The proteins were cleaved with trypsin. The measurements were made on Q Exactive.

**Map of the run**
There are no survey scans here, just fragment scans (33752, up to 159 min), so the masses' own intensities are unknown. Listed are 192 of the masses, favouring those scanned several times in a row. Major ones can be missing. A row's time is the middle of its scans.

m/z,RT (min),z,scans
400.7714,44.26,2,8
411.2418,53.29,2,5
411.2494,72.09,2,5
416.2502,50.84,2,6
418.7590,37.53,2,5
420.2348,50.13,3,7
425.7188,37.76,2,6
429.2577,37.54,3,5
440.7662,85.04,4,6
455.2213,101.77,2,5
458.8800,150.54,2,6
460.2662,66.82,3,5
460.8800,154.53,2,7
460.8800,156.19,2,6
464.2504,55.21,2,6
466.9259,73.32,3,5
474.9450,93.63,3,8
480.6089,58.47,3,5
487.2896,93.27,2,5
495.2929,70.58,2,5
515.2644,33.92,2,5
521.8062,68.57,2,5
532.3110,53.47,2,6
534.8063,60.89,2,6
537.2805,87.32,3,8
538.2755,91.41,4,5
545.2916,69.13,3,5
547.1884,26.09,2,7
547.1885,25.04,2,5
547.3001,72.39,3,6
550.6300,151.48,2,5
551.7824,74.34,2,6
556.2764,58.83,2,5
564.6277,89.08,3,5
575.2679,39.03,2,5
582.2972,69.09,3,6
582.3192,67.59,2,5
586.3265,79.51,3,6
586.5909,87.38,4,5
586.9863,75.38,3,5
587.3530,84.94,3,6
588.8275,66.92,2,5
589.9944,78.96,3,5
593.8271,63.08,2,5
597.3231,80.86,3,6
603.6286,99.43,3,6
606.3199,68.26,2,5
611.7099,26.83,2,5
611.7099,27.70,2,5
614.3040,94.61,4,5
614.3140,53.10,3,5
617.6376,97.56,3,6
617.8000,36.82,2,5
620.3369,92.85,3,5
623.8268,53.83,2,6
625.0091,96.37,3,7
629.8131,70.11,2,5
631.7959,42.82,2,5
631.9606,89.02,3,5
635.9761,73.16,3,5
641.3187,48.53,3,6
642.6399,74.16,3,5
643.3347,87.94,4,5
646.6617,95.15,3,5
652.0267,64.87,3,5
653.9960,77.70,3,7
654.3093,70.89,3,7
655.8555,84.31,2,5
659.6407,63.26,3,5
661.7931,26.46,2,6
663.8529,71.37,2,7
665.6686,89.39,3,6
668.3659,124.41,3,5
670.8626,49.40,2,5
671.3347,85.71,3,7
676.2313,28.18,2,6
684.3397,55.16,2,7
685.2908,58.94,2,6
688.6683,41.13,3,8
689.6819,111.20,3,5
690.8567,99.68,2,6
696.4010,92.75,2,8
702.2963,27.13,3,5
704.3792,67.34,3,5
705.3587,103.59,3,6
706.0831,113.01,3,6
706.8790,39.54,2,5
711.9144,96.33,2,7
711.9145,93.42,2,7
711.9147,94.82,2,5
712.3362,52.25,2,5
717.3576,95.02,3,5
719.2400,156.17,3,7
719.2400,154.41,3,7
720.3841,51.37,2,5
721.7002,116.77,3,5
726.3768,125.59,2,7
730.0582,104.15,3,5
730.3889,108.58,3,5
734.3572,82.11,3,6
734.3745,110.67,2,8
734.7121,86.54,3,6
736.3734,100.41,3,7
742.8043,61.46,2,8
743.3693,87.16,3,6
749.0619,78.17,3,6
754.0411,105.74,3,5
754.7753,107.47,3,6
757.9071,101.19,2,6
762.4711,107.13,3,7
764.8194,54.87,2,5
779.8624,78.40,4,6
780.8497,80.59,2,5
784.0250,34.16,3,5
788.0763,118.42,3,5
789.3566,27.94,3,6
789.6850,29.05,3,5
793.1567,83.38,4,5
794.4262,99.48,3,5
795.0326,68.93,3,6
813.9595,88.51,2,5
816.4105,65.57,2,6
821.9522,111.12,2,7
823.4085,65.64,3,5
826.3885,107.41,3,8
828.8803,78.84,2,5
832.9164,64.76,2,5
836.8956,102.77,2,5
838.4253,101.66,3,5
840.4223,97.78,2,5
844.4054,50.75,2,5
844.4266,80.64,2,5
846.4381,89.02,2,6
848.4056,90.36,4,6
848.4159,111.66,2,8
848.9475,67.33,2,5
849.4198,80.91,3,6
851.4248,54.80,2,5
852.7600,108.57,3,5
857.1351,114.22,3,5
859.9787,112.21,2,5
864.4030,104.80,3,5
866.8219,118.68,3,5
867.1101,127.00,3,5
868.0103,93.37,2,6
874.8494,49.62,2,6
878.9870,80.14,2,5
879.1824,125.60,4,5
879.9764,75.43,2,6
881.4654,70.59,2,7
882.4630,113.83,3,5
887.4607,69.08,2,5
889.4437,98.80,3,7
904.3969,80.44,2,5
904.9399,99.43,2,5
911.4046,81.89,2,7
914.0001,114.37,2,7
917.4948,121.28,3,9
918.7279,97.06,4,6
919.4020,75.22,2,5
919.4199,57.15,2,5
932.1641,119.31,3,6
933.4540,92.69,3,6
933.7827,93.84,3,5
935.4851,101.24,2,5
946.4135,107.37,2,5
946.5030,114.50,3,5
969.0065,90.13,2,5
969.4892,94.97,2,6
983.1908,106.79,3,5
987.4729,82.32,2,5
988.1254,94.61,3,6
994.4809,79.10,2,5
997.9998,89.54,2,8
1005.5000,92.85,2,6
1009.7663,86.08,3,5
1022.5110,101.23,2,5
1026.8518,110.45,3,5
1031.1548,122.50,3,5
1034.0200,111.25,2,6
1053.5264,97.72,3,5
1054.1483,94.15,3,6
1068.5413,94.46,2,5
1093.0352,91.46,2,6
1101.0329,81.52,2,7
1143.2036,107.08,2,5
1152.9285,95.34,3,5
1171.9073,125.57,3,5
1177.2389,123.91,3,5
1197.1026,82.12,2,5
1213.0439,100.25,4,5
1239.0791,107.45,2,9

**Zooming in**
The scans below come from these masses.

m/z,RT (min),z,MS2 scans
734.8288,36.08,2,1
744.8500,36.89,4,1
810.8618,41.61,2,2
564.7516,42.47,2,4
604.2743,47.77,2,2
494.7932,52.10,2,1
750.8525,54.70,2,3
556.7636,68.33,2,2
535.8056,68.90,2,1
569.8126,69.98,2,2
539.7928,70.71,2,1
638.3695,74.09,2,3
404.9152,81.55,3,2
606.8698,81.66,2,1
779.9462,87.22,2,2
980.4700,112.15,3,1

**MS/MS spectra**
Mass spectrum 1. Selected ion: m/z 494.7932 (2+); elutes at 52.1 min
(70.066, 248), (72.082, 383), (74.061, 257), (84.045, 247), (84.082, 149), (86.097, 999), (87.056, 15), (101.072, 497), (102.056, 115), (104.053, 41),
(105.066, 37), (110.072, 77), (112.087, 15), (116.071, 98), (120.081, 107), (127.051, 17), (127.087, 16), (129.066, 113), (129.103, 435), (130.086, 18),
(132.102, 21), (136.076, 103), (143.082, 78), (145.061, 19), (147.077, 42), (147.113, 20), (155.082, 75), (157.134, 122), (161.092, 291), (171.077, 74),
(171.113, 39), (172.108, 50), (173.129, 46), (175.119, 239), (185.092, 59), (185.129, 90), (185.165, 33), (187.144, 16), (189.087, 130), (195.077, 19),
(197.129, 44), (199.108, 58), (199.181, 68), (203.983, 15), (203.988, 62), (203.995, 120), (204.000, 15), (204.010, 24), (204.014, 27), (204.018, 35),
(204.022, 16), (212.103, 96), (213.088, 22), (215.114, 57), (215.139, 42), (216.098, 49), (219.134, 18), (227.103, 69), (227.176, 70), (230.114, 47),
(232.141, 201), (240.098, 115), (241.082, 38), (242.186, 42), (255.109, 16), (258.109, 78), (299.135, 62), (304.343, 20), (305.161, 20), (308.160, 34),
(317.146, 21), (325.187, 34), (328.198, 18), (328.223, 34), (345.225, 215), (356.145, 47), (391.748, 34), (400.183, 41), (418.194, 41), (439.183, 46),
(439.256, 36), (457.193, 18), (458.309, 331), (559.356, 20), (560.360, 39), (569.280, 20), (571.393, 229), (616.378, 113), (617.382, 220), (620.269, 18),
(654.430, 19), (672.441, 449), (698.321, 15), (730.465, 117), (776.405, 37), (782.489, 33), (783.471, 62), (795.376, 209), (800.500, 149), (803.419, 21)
First choice: TSQTLLLGR, 99%
Assigned peaks: 86.097 is immonium L/I, 101.072 is immonium Q, 672.441 is y6, 458.309 is y4, 161.092 is a2, 74.061 is a1, 84.045 is immonium Q-NH3, 175.119 is y1, 571.393 is y5, 345.225 is y3, 232.141 is y2, 800.500 is y7, 189.087 is b2, 212.103 is internal-QT-H2O, 171.077 is b2-H2O, 227.176 is internal-LL, 199.181 is internal-LL-CO, 299.135 is b3-H2O, 783.471 is y7-NH3, 215.114 is y2-NH3, 216.098 is internal-SQ, 230.114 is internal-QT, 197.129 is internal-TL-H2O, 215.139 is internal-TL, 400.183 is b4-H2O, 418.194 is b4, 171.113 is internal-LG, 391.748 is y7-H2O^2, 328.223 is internal-TLL, 782.489 is y7-H2O, 317.146 is b3, 654.430 is y6-H2O, 328.198 is y3-NH3, 187.144 is internal-TL-CO, 112.087 is immonium R-NH3

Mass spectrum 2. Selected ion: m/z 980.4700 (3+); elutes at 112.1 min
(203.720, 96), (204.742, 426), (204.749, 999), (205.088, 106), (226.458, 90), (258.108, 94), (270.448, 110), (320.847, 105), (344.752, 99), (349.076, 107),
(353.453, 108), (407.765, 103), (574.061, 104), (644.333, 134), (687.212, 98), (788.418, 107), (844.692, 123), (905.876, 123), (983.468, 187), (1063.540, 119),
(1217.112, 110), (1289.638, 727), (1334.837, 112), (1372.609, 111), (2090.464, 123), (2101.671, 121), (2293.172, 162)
First choice: AADSLADPLEYENLFPEFQEALQAEK via the M+1 peak, 40% or AADSLADPLEYEN[Deamidated]LFPEFQEALQAEK, 20%
The 1 Da shift has two readings: isotope or deamidation.
Assigned peaks, taking the likeliest candidate: 1289.638 is y11, 983.468 is b10, 1063.540 is y9, 788.418 is y7, 258.108 is b3

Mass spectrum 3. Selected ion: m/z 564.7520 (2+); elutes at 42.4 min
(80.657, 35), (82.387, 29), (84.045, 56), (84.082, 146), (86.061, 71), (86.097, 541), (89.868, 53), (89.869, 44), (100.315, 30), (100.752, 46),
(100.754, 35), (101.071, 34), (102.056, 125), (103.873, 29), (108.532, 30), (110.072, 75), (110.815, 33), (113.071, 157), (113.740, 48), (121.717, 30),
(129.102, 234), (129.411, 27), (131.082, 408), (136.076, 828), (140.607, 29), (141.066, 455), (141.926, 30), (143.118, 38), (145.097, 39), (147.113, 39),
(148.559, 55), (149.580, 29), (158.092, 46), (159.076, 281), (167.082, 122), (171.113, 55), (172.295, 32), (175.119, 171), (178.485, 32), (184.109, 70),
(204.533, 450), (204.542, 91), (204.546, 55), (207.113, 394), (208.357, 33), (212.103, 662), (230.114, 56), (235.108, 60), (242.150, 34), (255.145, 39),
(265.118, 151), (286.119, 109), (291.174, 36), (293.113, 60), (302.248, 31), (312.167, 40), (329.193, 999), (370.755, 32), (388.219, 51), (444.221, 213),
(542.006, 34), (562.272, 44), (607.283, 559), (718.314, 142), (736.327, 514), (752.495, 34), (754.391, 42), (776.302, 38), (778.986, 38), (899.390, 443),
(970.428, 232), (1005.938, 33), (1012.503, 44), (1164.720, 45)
First choice: GTAYEYDGPR, 99%
Assigned peaks: 329.193 is y3, 136.076 is immonium Y, 212.103 is b3-H2O, 607.283 is y5, 736.327 is y6, 141.066 is b2-H2O, 899.390 is y7, 131.082 is a2, 207.113 is internal-AY-CO, 159.076 is b2, 970.428 is y8, 444.221 is y4, 175.119 is y1, 265.118 is internal-YE-CO, 718.314 is y6-H2O, 102.056 is immonium E, 293.113 is internal-YE, 235.108 is internal-AY, 84.045 is immonium E-H2O, 230.114 is b3, 158.092 is y1-NH3, 312.167 is y3-NH3, 255.145 is y2-NH3

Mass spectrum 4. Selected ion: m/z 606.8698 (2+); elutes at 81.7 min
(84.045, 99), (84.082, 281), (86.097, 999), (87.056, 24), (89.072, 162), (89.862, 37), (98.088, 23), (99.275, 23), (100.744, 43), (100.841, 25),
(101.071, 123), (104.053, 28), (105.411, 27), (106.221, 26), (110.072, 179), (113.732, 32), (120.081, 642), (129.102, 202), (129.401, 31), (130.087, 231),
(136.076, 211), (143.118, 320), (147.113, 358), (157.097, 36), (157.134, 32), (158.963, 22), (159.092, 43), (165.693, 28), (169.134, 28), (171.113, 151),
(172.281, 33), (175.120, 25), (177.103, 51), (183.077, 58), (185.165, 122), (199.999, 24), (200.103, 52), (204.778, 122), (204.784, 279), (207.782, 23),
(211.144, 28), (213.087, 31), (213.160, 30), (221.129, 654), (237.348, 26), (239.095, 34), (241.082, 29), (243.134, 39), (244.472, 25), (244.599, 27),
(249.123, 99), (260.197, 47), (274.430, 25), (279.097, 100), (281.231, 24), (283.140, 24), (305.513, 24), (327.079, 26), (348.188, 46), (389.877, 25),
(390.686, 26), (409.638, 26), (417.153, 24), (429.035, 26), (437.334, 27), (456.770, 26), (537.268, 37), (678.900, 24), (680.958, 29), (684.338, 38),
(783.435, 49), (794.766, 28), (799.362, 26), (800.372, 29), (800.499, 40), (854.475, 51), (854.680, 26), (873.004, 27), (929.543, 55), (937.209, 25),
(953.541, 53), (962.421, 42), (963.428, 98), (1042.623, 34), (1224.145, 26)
First choice: GILEAVRDVIK, 95%
Assigned peaks: 86.097 is immonium L/I, 147.113 is y1, 143.118 is a2, 84.082 is immonium K-NH3, 130.087 is y1-NH3, 129.102 is y1-H2O, 171.113 is b2, 84.045 is immonium E-H2O, 929.543 is y8, 953.541 is b9, 854.475 is b8, 260.197 is y2, 800.499 is y7, 1042.623 is y9

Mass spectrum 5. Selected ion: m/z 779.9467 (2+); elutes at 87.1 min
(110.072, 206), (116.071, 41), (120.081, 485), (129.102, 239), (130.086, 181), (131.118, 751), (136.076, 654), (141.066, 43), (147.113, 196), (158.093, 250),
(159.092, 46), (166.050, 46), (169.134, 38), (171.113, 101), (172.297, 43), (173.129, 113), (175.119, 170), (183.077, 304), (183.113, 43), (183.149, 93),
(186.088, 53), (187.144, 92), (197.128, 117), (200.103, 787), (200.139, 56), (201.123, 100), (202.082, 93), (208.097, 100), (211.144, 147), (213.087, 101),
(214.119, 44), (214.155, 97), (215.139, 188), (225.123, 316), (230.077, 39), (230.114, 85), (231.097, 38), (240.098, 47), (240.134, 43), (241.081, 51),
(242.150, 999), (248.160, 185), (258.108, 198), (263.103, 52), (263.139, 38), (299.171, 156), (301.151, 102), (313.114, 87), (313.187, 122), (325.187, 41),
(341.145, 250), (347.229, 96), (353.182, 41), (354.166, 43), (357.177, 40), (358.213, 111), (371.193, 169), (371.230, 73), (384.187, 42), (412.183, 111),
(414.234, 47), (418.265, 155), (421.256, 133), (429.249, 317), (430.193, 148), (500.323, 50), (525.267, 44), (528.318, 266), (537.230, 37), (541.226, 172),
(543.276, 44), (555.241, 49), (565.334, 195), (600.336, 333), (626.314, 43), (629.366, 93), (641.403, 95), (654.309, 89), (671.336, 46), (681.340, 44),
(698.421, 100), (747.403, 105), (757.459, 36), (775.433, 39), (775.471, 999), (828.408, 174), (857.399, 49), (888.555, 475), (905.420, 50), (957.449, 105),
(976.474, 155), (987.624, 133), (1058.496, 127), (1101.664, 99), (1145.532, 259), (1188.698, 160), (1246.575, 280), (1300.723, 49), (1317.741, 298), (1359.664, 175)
First choice: LQESNVLPIFAVTK, 99%
Assigned peaks: 775.471 is y7, 242.150 is b2, 120.081 is immonium F, 888.555 is y8, 429.249 is internal-PIFA, 225.123 is b2-NH3, 1317.741 is y12, 528.318 is internal-PIFAV, 129.102 is y1-H2O, 147.113 is y1, 565.334 is y5, 248.160 is y2, 130.086 is y1-NH3, 371.193 is b3, 1188.698 is y11, 418.265 is y4, 430.193 is internal-ESNV, 987.624 is y9, 358.213 is internal-PIF, 301.151 is internal-SNV, 1101.664 is y10, 214.155 is a2, 347.229 is y3, 629.366 is internal-PIFAVT, 654.309 is b6-NH3, 1300.723 is y12-NH3, 555.241 is b5-NH3, 414.234 is internal-SNVL, 671.336 is b6, 354.166 is b3-NH3, 353.182 is b3-H2O, 757.459 is y7-H2O
Another precursor seems to contribute: NALAQETEVELYNDFPDQIK/3 at m/z 779.71, with 186.088 is b2, 299.171 is b3, 600.336 is y5, 747.403 is y6, 857.399 is b8, 976.474 is y8

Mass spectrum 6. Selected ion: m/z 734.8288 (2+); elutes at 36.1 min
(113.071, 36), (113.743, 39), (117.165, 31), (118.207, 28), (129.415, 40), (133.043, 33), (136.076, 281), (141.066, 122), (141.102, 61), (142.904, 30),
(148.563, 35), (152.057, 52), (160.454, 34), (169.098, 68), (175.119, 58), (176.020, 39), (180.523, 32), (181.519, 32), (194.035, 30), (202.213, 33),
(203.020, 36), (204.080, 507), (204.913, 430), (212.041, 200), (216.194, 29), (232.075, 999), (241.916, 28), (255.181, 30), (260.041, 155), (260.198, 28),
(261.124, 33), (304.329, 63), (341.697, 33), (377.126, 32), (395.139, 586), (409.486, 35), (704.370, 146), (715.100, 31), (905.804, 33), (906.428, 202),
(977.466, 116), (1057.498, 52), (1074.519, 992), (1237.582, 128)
First choice: no peptide assigned

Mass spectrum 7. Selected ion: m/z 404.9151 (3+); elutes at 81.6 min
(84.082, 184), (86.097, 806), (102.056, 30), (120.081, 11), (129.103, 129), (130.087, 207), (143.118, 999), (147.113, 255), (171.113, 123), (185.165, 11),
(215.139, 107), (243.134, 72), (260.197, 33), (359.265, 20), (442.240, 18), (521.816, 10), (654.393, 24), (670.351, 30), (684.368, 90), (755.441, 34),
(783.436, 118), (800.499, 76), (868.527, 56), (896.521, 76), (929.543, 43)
The same neutral mass as scan 4, at another charge and at about the same time. Shared peaks include scan 4's b2, y1, y2, y7 and y8.
First choice: GILEAVRDVIK, 99%
Assigned peaks: 143.118 is a2, 86.097 is immonium L/I, 147.113 is y1, 130.087 is y1-NH3, 84.082 is immonium K-NH3, 129.103 is y1-H2O, 171.113 is b2, 215.139 is internal-LE-CO, 800.499 is y7, 243.134 is internal-LE, 929.543 is y8, 260.197 is y2, 102.056 is immonium E, 359.265 is y3, 442.240 is internal-AVRD, 521.816 is y9^2

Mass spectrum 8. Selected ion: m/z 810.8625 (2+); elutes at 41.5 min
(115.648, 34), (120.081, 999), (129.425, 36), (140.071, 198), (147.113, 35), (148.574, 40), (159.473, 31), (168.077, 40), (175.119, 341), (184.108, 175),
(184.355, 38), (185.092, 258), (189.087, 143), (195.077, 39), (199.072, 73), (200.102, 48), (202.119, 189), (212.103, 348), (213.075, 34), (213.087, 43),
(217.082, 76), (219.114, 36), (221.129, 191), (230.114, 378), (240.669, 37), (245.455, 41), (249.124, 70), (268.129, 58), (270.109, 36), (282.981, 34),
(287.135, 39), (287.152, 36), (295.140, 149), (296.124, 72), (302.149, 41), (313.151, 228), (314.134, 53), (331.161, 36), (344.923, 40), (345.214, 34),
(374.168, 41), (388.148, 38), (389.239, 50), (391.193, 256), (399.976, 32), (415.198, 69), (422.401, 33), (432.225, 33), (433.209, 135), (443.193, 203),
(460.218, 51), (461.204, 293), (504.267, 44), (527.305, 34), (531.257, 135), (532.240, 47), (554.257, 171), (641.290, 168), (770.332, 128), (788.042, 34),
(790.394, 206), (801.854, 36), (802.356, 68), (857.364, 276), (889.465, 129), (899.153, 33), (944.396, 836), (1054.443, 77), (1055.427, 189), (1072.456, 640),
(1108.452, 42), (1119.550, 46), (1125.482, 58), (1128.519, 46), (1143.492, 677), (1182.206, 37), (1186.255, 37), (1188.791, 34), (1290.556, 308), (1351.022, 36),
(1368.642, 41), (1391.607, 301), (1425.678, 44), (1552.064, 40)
First choice: QTTFAQSSESYSER, 99%
Assigned peaks: 120.081 is immonium F, 944.396 is y8, 1143.492 is y10, 1072.456 is y9, 230.114 is b2, 212.103 is b2-H2O, 175.119 is y1, 1290.556 is y11, 1391.607 is y12, 461.204 is b4-NH3, 857.364 is y7, 391.193 is y3, 313.151 is b3-H2O, 221.129 is internal-TF-CO, 1055.427 is y9-NH3, 202.119 is a2, 554.257 is y4, 641.290 is y5, 189.087 is internal-SE-CO, 531.257 is b5-H2O, 770.332 is y6, 1054.443 is y9-H2O, 217.082 is internal-SE, 199.072 is internal-SE-H2O, 249.124 is internal-TF, 802.356 is precursor-H2O^2 M+1, 1125.482 is y10-H2O, 314.134 is b3-NH3, 460.218 is b4-H2O, 200.102 is internal-AQ, 532.240 is b5-NH3, 213.087 is b2-NH3, 374.168 is y3-NH3, 287.135 is y2-NH3, 331.161 is b3, 801.854 is precursor-H2O^2, 219.114 is internal-FA

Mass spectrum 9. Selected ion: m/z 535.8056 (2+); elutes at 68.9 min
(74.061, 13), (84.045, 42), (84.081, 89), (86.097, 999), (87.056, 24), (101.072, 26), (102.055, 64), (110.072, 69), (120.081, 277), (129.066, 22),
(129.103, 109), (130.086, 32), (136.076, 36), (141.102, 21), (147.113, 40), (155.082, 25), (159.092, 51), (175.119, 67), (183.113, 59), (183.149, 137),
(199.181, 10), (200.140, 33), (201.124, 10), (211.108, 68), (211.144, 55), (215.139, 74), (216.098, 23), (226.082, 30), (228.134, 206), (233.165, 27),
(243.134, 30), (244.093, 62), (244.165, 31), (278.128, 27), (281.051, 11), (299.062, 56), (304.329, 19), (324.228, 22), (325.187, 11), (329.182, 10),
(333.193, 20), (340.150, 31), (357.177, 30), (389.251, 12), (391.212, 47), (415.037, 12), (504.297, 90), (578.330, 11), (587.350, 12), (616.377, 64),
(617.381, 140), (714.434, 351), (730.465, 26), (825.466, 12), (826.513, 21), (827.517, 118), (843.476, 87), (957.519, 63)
First choice: INEPILLCR, 99%
Assigned peaks: 86.097 is immonium L/I, 714.434 is y6, 228.134 is b2, 617.381 is y5, 183.149 is internal-PI-CO, 504.297 is y4, 843.476 is y7, 211.108 is b2-NH3, 175.119 is y1, 102.055 is immonium E, 957.519 is y8, 244.093 is internal-NE, 211.144 is internal-PI, 391.212 is y3, 84.045 is immonium E-H2O, 200.140 is a2, 340.150 is b3-NH3, 357.177 is b3, 226.082 is internal-NE-H2O, 278.128 is y2, 87.056 is immonium N, 216.098 is internal-NE-CO, 324.228 is internal-PIL, 825.466 is y7-H2O, 329.182 is a3

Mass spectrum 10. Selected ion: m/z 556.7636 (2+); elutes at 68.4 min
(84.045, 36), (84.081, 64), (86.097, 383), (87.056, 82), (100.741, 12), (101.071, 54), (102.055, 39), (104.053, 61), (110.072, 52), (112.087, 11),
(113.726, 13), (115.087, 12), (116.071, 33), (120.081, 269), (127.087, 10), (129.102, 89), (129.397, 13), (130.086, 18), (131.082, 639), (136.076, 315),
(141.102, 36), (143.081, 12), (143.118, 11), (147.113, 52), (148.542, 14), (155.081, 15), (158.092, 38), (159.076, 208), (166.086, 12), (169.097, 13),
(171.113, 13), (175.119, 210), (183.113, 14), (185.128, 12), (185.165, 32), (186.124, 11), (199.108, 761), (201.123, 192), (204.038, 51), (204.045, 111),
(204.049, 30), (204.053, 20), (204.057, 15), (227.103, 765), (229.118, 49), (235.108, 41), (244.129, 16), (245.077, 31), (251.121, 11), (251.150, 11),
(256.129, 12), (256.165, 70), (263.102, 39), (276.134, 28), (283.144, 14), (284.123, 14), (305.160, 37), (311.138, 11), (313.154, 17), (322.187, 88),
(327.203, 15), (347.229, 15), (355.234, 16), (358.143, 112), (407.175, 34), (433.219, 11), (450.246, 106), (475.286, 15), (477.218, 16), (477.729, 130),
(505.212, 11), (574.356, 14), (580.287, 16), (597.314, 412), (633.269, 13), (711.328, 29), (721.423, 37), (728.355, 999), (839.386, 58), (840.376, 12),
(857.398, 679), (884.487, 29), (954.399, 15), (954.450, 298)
First choice: SAPEMFQFR, 99%
Assigned peaks: 728.355 is y5, 227.103 is internal-PE, 199.108 is internal-PE-CO, 857.398 is y6, 131.082 is a2, 597.314 is y4, 954.450 is y7, 120.081 is immonium F, 175.119 is y1, 159.076 is b2, 477.729 is y7^2, 358.143 is internal-PEM, 450.246 is y3, 322.187 is y2, 104.053 is immonium M, 839.386 is y6-H2O, 101.071 is immonium Q, 102.055 is immonium E, 158.092 is y1-NH3, 305.160 is y2-NH3, 141.102 is internal-AP-CO, 84.045 is immonium E-H2O, 407.175 is internal-MFQ, 711.328 is y5-NH3, 276.134 is internal-FQ, 580.287 is y4-NH3, 633.269 is internal-PEMFQ, 169.097 is internal-AP, 256.129 is b3, 840.376 is y6-NH3, 433.219 is y3-NH3, 112.087 is immonium R-NH3, 505.212 is internal-PEMF

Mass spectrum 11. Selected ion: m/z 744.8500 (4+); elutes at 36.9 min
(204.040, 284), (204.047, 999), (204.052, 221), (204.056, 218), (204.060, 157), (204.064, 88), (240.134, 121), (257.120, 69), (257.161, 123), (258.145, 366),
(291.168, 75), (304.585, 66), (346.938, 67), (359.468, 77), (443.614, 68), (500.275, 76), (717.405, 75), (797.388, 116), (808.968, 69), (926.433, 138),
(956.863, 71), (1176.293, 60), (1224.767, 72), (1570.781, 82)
First choice: no confident match

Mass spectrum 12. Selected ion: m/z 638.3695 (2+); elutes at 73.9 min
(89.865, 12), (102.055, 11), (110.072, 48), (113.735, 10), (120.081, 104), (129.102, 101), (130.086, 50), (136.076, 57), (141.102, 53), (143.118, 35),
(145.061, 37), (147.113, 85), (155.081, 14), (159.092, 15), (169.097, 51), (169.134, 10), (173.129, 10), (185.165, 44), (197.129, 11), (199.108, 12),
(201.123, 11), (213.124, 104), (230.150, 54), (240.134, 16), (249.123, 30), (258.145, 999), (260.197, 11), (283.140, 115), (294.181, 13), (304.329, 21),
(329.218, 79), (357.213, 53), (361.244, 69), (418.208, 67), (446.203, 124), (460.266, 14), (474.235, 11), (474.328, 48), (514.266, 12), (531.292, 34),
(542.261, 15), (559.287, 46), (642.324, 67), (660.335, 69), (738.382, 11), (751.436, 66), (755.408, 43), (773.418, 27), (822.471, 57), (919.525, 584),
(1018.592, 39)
First choice: SGLVPANYITLK, 99%
Assigned peaks: 258.145 is b3, 919.525 is y8, 446.203 is internal-PANY, 283.140 is internal-PAN, 129.102 is y1-H2O, 147.113 is y1, 329.218 is a4, 660.335 is internal-PANYIT, 361.244 is y3, 751.436 is y6, 822.471 is y7, 136.076 is immonium Y, 230.150 is a3, 357.213 is b4, 141.102 is internal-PA-CO, 169.097 is internal-PA, 130.086 is y1-NH3, 474.328 is y4, 559.287 is internal-PANYI, 1018.592 is y9, 145.061 is b2, 240.134 is b3-H2O, 460.266 is y8^2, 197.129 is internal-VP, 260.197 is y2, 169.134 is internal-VP-CO

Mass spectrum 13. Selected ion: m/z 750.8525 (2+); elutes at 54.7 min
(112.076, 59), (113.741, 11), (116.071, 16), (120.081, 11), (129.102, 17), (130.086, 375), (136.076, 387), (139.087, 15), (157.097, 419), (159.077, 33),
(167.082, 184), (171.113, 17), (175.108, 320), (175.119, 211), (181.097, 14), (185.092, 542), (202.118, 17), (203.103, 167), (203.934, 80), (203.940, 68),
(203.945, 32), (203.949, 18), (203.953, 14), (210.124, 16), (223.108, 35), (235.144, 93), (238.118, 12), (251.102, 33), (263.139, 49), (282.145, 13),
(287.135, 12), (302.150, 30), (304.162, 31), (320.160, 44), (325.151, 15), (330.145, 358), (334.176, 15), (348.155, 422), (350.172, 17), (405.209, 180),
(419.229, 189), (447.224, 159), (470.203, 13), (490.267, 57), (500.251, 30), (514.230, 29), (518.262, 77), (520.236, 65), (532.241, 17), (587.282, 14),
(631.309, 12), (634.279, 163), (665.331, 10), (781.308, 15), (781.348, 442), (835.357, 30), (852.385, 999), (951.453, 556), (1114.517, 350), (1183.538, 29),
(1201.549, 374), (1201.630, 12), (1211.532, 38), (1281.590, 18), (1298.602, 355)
First choice: TTPSYVAFNDTER, 99%
Assigned peaks: 852.385 is y7, 951.453 is y8, 185.092 is b2-H2O, 781.348 is y6, 348.155 is internal-PSY, 136.076 is immonium Y, 1201.549 is y10, 330.145 is internal-PSY-H2O, 1298.602 is y11, 1114.517 is y9, 175.108 is a2, 175.119 is y1, 405.209 is y3, 203.103 is b2, 634.279 is y5, 447.224 is internal-PSYV, 235.144 is internal-YV-CO, 518.262 is internal-PSYVA, 520.236 is y4, 263.139 is internal-YV, 223.108 is internal-SY-CO, 251.102 is internal-SY, 304.162 is y2, 835.357 is y7-NH3, 1183.538 is y10-H2O, 532.241 is b5-H2O, 171.113 is internal-VA, 350.172 is internal-SYV, 334.176 is internal-YVA, 282.145 is b3-H2O, 287.135 is y2-NH3, 631.309 is b6-H2O, 120.081 is immonium F, 665.331 is internal-PSYVAF

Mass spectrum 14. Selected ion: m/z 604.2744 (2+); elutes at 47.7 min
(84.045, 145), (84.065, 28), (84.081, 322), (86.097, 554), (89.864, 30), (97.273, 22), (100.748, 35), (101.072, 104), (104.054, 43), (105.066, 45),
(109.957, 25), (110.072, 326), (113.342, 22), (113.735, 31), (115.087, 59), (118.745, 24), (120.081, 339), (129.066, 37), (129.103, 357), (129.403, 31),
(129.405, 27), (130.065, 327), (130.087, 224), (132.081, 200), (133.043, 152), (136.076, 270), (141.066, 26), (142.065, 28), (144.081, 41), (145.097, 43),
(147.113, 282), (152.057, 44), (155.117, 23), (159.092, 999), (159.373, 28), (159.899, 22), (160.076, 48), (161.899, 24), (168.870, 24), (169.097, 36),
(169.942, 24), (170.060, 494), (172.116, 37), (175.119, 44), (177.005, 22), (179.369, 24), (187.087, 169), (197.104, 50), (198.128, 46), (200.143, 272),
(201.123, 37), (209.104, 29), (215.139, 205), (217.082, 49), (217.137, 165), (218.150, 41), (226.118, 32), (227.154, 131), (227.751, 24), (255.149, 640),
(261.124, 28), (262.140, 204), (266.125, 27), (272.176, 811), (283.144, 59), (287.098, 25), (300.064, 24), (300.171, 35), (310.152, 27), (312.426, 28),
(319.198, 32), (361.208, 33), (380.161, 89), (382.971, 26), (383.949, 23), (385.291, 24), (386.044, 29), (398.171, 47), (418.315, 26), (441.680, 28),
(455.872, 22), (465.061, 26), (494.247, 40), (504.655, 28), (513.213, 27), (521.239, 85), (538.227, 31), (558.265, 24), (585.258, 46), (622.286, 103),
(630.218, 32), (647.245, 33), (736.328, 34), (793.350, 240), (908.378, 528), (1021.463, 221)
First choice: WLDGNTC[Carbamidomethyl]VDK, 99%
Assigned peaks: 159.092 is immonium W, 272.176 is a2, 86.097 is immonium L/I, 908.378 is y8, 129.103 is y1-H2O, 84.081 is immonium K-NH3, 147.113 is y1, 793.350 is y7, 130.087 is y1-NH3, 1021.463 is y9, 262.140 is y2, 133.043 is immonium C(cam), 622.286 is y5, 521.239 is y4, 300.171 is b2, 736.328 is y6, 361.208 is y3, 287.098 is internal-DGN

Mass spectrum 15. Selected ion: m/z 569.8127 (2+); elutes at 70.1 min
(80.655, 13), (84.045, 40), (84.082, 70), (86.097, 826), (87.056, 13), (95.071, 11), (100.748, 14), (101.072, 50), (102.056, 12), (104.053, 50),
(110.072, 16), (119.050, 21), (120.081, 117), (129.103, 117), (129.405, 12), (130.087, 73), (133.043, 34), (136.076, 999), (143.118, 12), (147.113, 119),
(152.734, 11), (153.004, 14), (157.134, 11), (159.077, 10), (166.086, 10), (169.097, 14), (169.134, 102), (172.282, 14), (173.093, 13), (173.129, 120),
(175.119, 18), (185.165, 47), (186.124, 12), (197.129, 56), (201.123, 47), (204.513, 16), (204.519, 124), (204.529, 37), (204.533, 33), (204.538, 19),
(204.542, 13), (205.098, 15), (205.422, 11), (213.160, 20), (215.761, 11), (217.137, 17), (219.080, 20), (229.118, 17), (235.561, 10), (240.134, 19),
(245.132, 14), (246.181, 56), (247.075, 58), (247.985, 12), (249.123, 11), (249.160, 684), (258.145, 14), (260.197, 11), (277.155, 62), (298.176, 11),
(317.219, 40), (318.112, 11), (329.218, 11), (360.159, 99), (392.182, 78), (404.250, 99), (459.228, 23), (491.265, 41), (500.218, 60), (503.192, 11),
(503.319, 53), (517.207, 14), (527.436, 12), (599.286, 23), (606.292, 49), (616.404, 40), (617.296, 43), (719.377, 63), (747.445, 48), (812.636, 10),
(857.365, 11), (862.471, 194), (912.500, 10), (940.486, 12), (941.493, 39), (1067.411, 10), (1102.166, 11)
First choice: YIDMIVSAVK, 99%
Assigned peaks: 136.076 is immonium Y, 86.097 is immonium L/I, 249.160 is a2, 862.471 is y8, 147.113 is y1, 129.103 is y1-H2O, 360.159 is internal-IDM, 404.250 is y4, 392.182 is b3, 130.087 is y1-NH3, 84.082 is immonium K-NH3, 277.155 is b2, 247.075 is internal-DM, 246.181 is y2, 503.319 is y5, 104.053 is immonium M, 747.445 is y7, 185.165 is internal-IV-CO, 201.123 is internal-ID-CO, 616.404 is y6, 317.219 is y3, 459.228 is internal-DMIV, 219.080 is internal-DM-CO, 213.160 is internal-IV, 240.134 is internal-VSA-H2O, 217.137 is internal-MI-CO, 229.118 is internal-ID, 245.132 is internal-MI, 258.145 is internal-VSA, 159.077 is internal-SA

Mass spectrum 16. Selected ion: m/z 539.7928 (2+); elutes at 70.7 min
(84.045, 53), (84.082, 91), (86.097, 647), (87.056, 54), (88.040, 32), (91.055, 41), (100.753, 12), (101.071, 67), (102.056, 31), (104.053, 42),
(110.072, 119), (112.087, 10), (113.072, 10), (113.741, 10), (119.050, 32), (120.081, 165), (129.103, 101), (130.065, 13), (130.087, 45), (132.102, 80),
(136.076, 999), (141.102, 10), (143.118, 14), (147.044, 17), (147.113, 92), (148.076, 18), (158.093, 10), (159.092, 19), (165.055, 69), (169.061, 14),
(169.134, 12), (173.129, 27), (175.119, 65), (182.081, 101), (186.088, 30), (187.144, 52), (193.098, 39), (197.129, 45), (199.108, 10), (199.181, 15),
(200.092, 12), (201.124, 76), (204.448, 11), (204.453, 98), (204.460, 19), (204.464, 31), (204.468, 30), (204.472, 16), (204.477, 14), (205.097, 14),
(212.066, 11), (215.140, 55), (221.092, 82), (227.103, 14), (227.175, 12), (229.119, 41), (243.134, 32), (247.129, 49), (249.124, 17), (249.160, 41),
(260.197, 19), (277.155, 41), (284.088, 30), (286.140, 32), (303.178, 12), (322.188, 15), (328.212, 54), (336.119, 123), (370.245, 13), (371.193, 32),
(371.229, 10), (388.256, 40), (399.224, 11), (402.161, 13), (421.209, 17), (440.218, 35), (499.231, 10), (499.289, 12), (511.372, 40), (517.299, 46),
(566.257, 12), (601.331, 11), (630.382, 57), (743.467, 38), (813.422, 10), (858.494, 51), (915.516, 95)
First choice: YGDLLEQLK, 99%
Assigned peaks: 136.076 is immonium Y, 86.097 is immonium L/I, 336.119 is b3, 129.103 is y1-H2O, 915.516 is y8, 147.113 is y1, 84.082 is immonium K-NH3, 221.092 is b2, 201.124 is internal-DL-CO, 101.071 is immonium Q, 630.382 is y5, 215.140 is internal-LE-CO, 84.045 is immonium E-H2O, 858.494 is y7, 517.299 is y4, 130.087 is y1-NH3, 229.119 is internal-DL, 388.256 is y3, 193.098 is a2, 743.467 is y6, 371.193 is internal-LEQ, 243.134 is internal-LE, 88.040 is immonium D, 286.140 is internal-GDL, 102.056 is immonium E, 260.197 is y2, 199.181 is internal-LL-CO, 370.245 is y3-H2O, 227.175 is internal-LL, 499.289 is y4-H2O, 399.224 is internal-GDLL, 371.229 is y3-NH3

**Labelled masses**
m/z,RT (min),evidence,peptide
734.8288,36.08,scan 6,no label
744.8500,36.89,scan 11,no label
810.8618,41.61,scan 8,QTTFAQSSESYSER
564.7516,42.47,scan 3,GTAYEYDGPR
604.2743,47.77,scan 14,WLDGNTC[Carbamidomethyl]VDK
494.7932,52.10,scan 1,TSQTLLLGR
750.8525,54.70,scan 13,TTPSYVAFNDTER
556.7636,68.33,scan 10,SAPEMFQFR
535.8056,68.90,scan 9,INEPILLCR
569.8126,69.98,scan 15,YIDMIVSAVK
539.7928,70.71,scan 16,YGDLLEQLK
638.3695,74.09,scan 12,SGLVPANYITLK
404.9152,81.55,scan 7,GILEAVRDVIK
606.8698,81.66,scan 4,GILEAVRDVIK
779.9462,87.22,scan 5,LQESNVLPIFAVTK
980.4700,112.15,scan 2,AADSLADPLEYENLFPEFQEALQAEK via the M+1 peak (only a guess)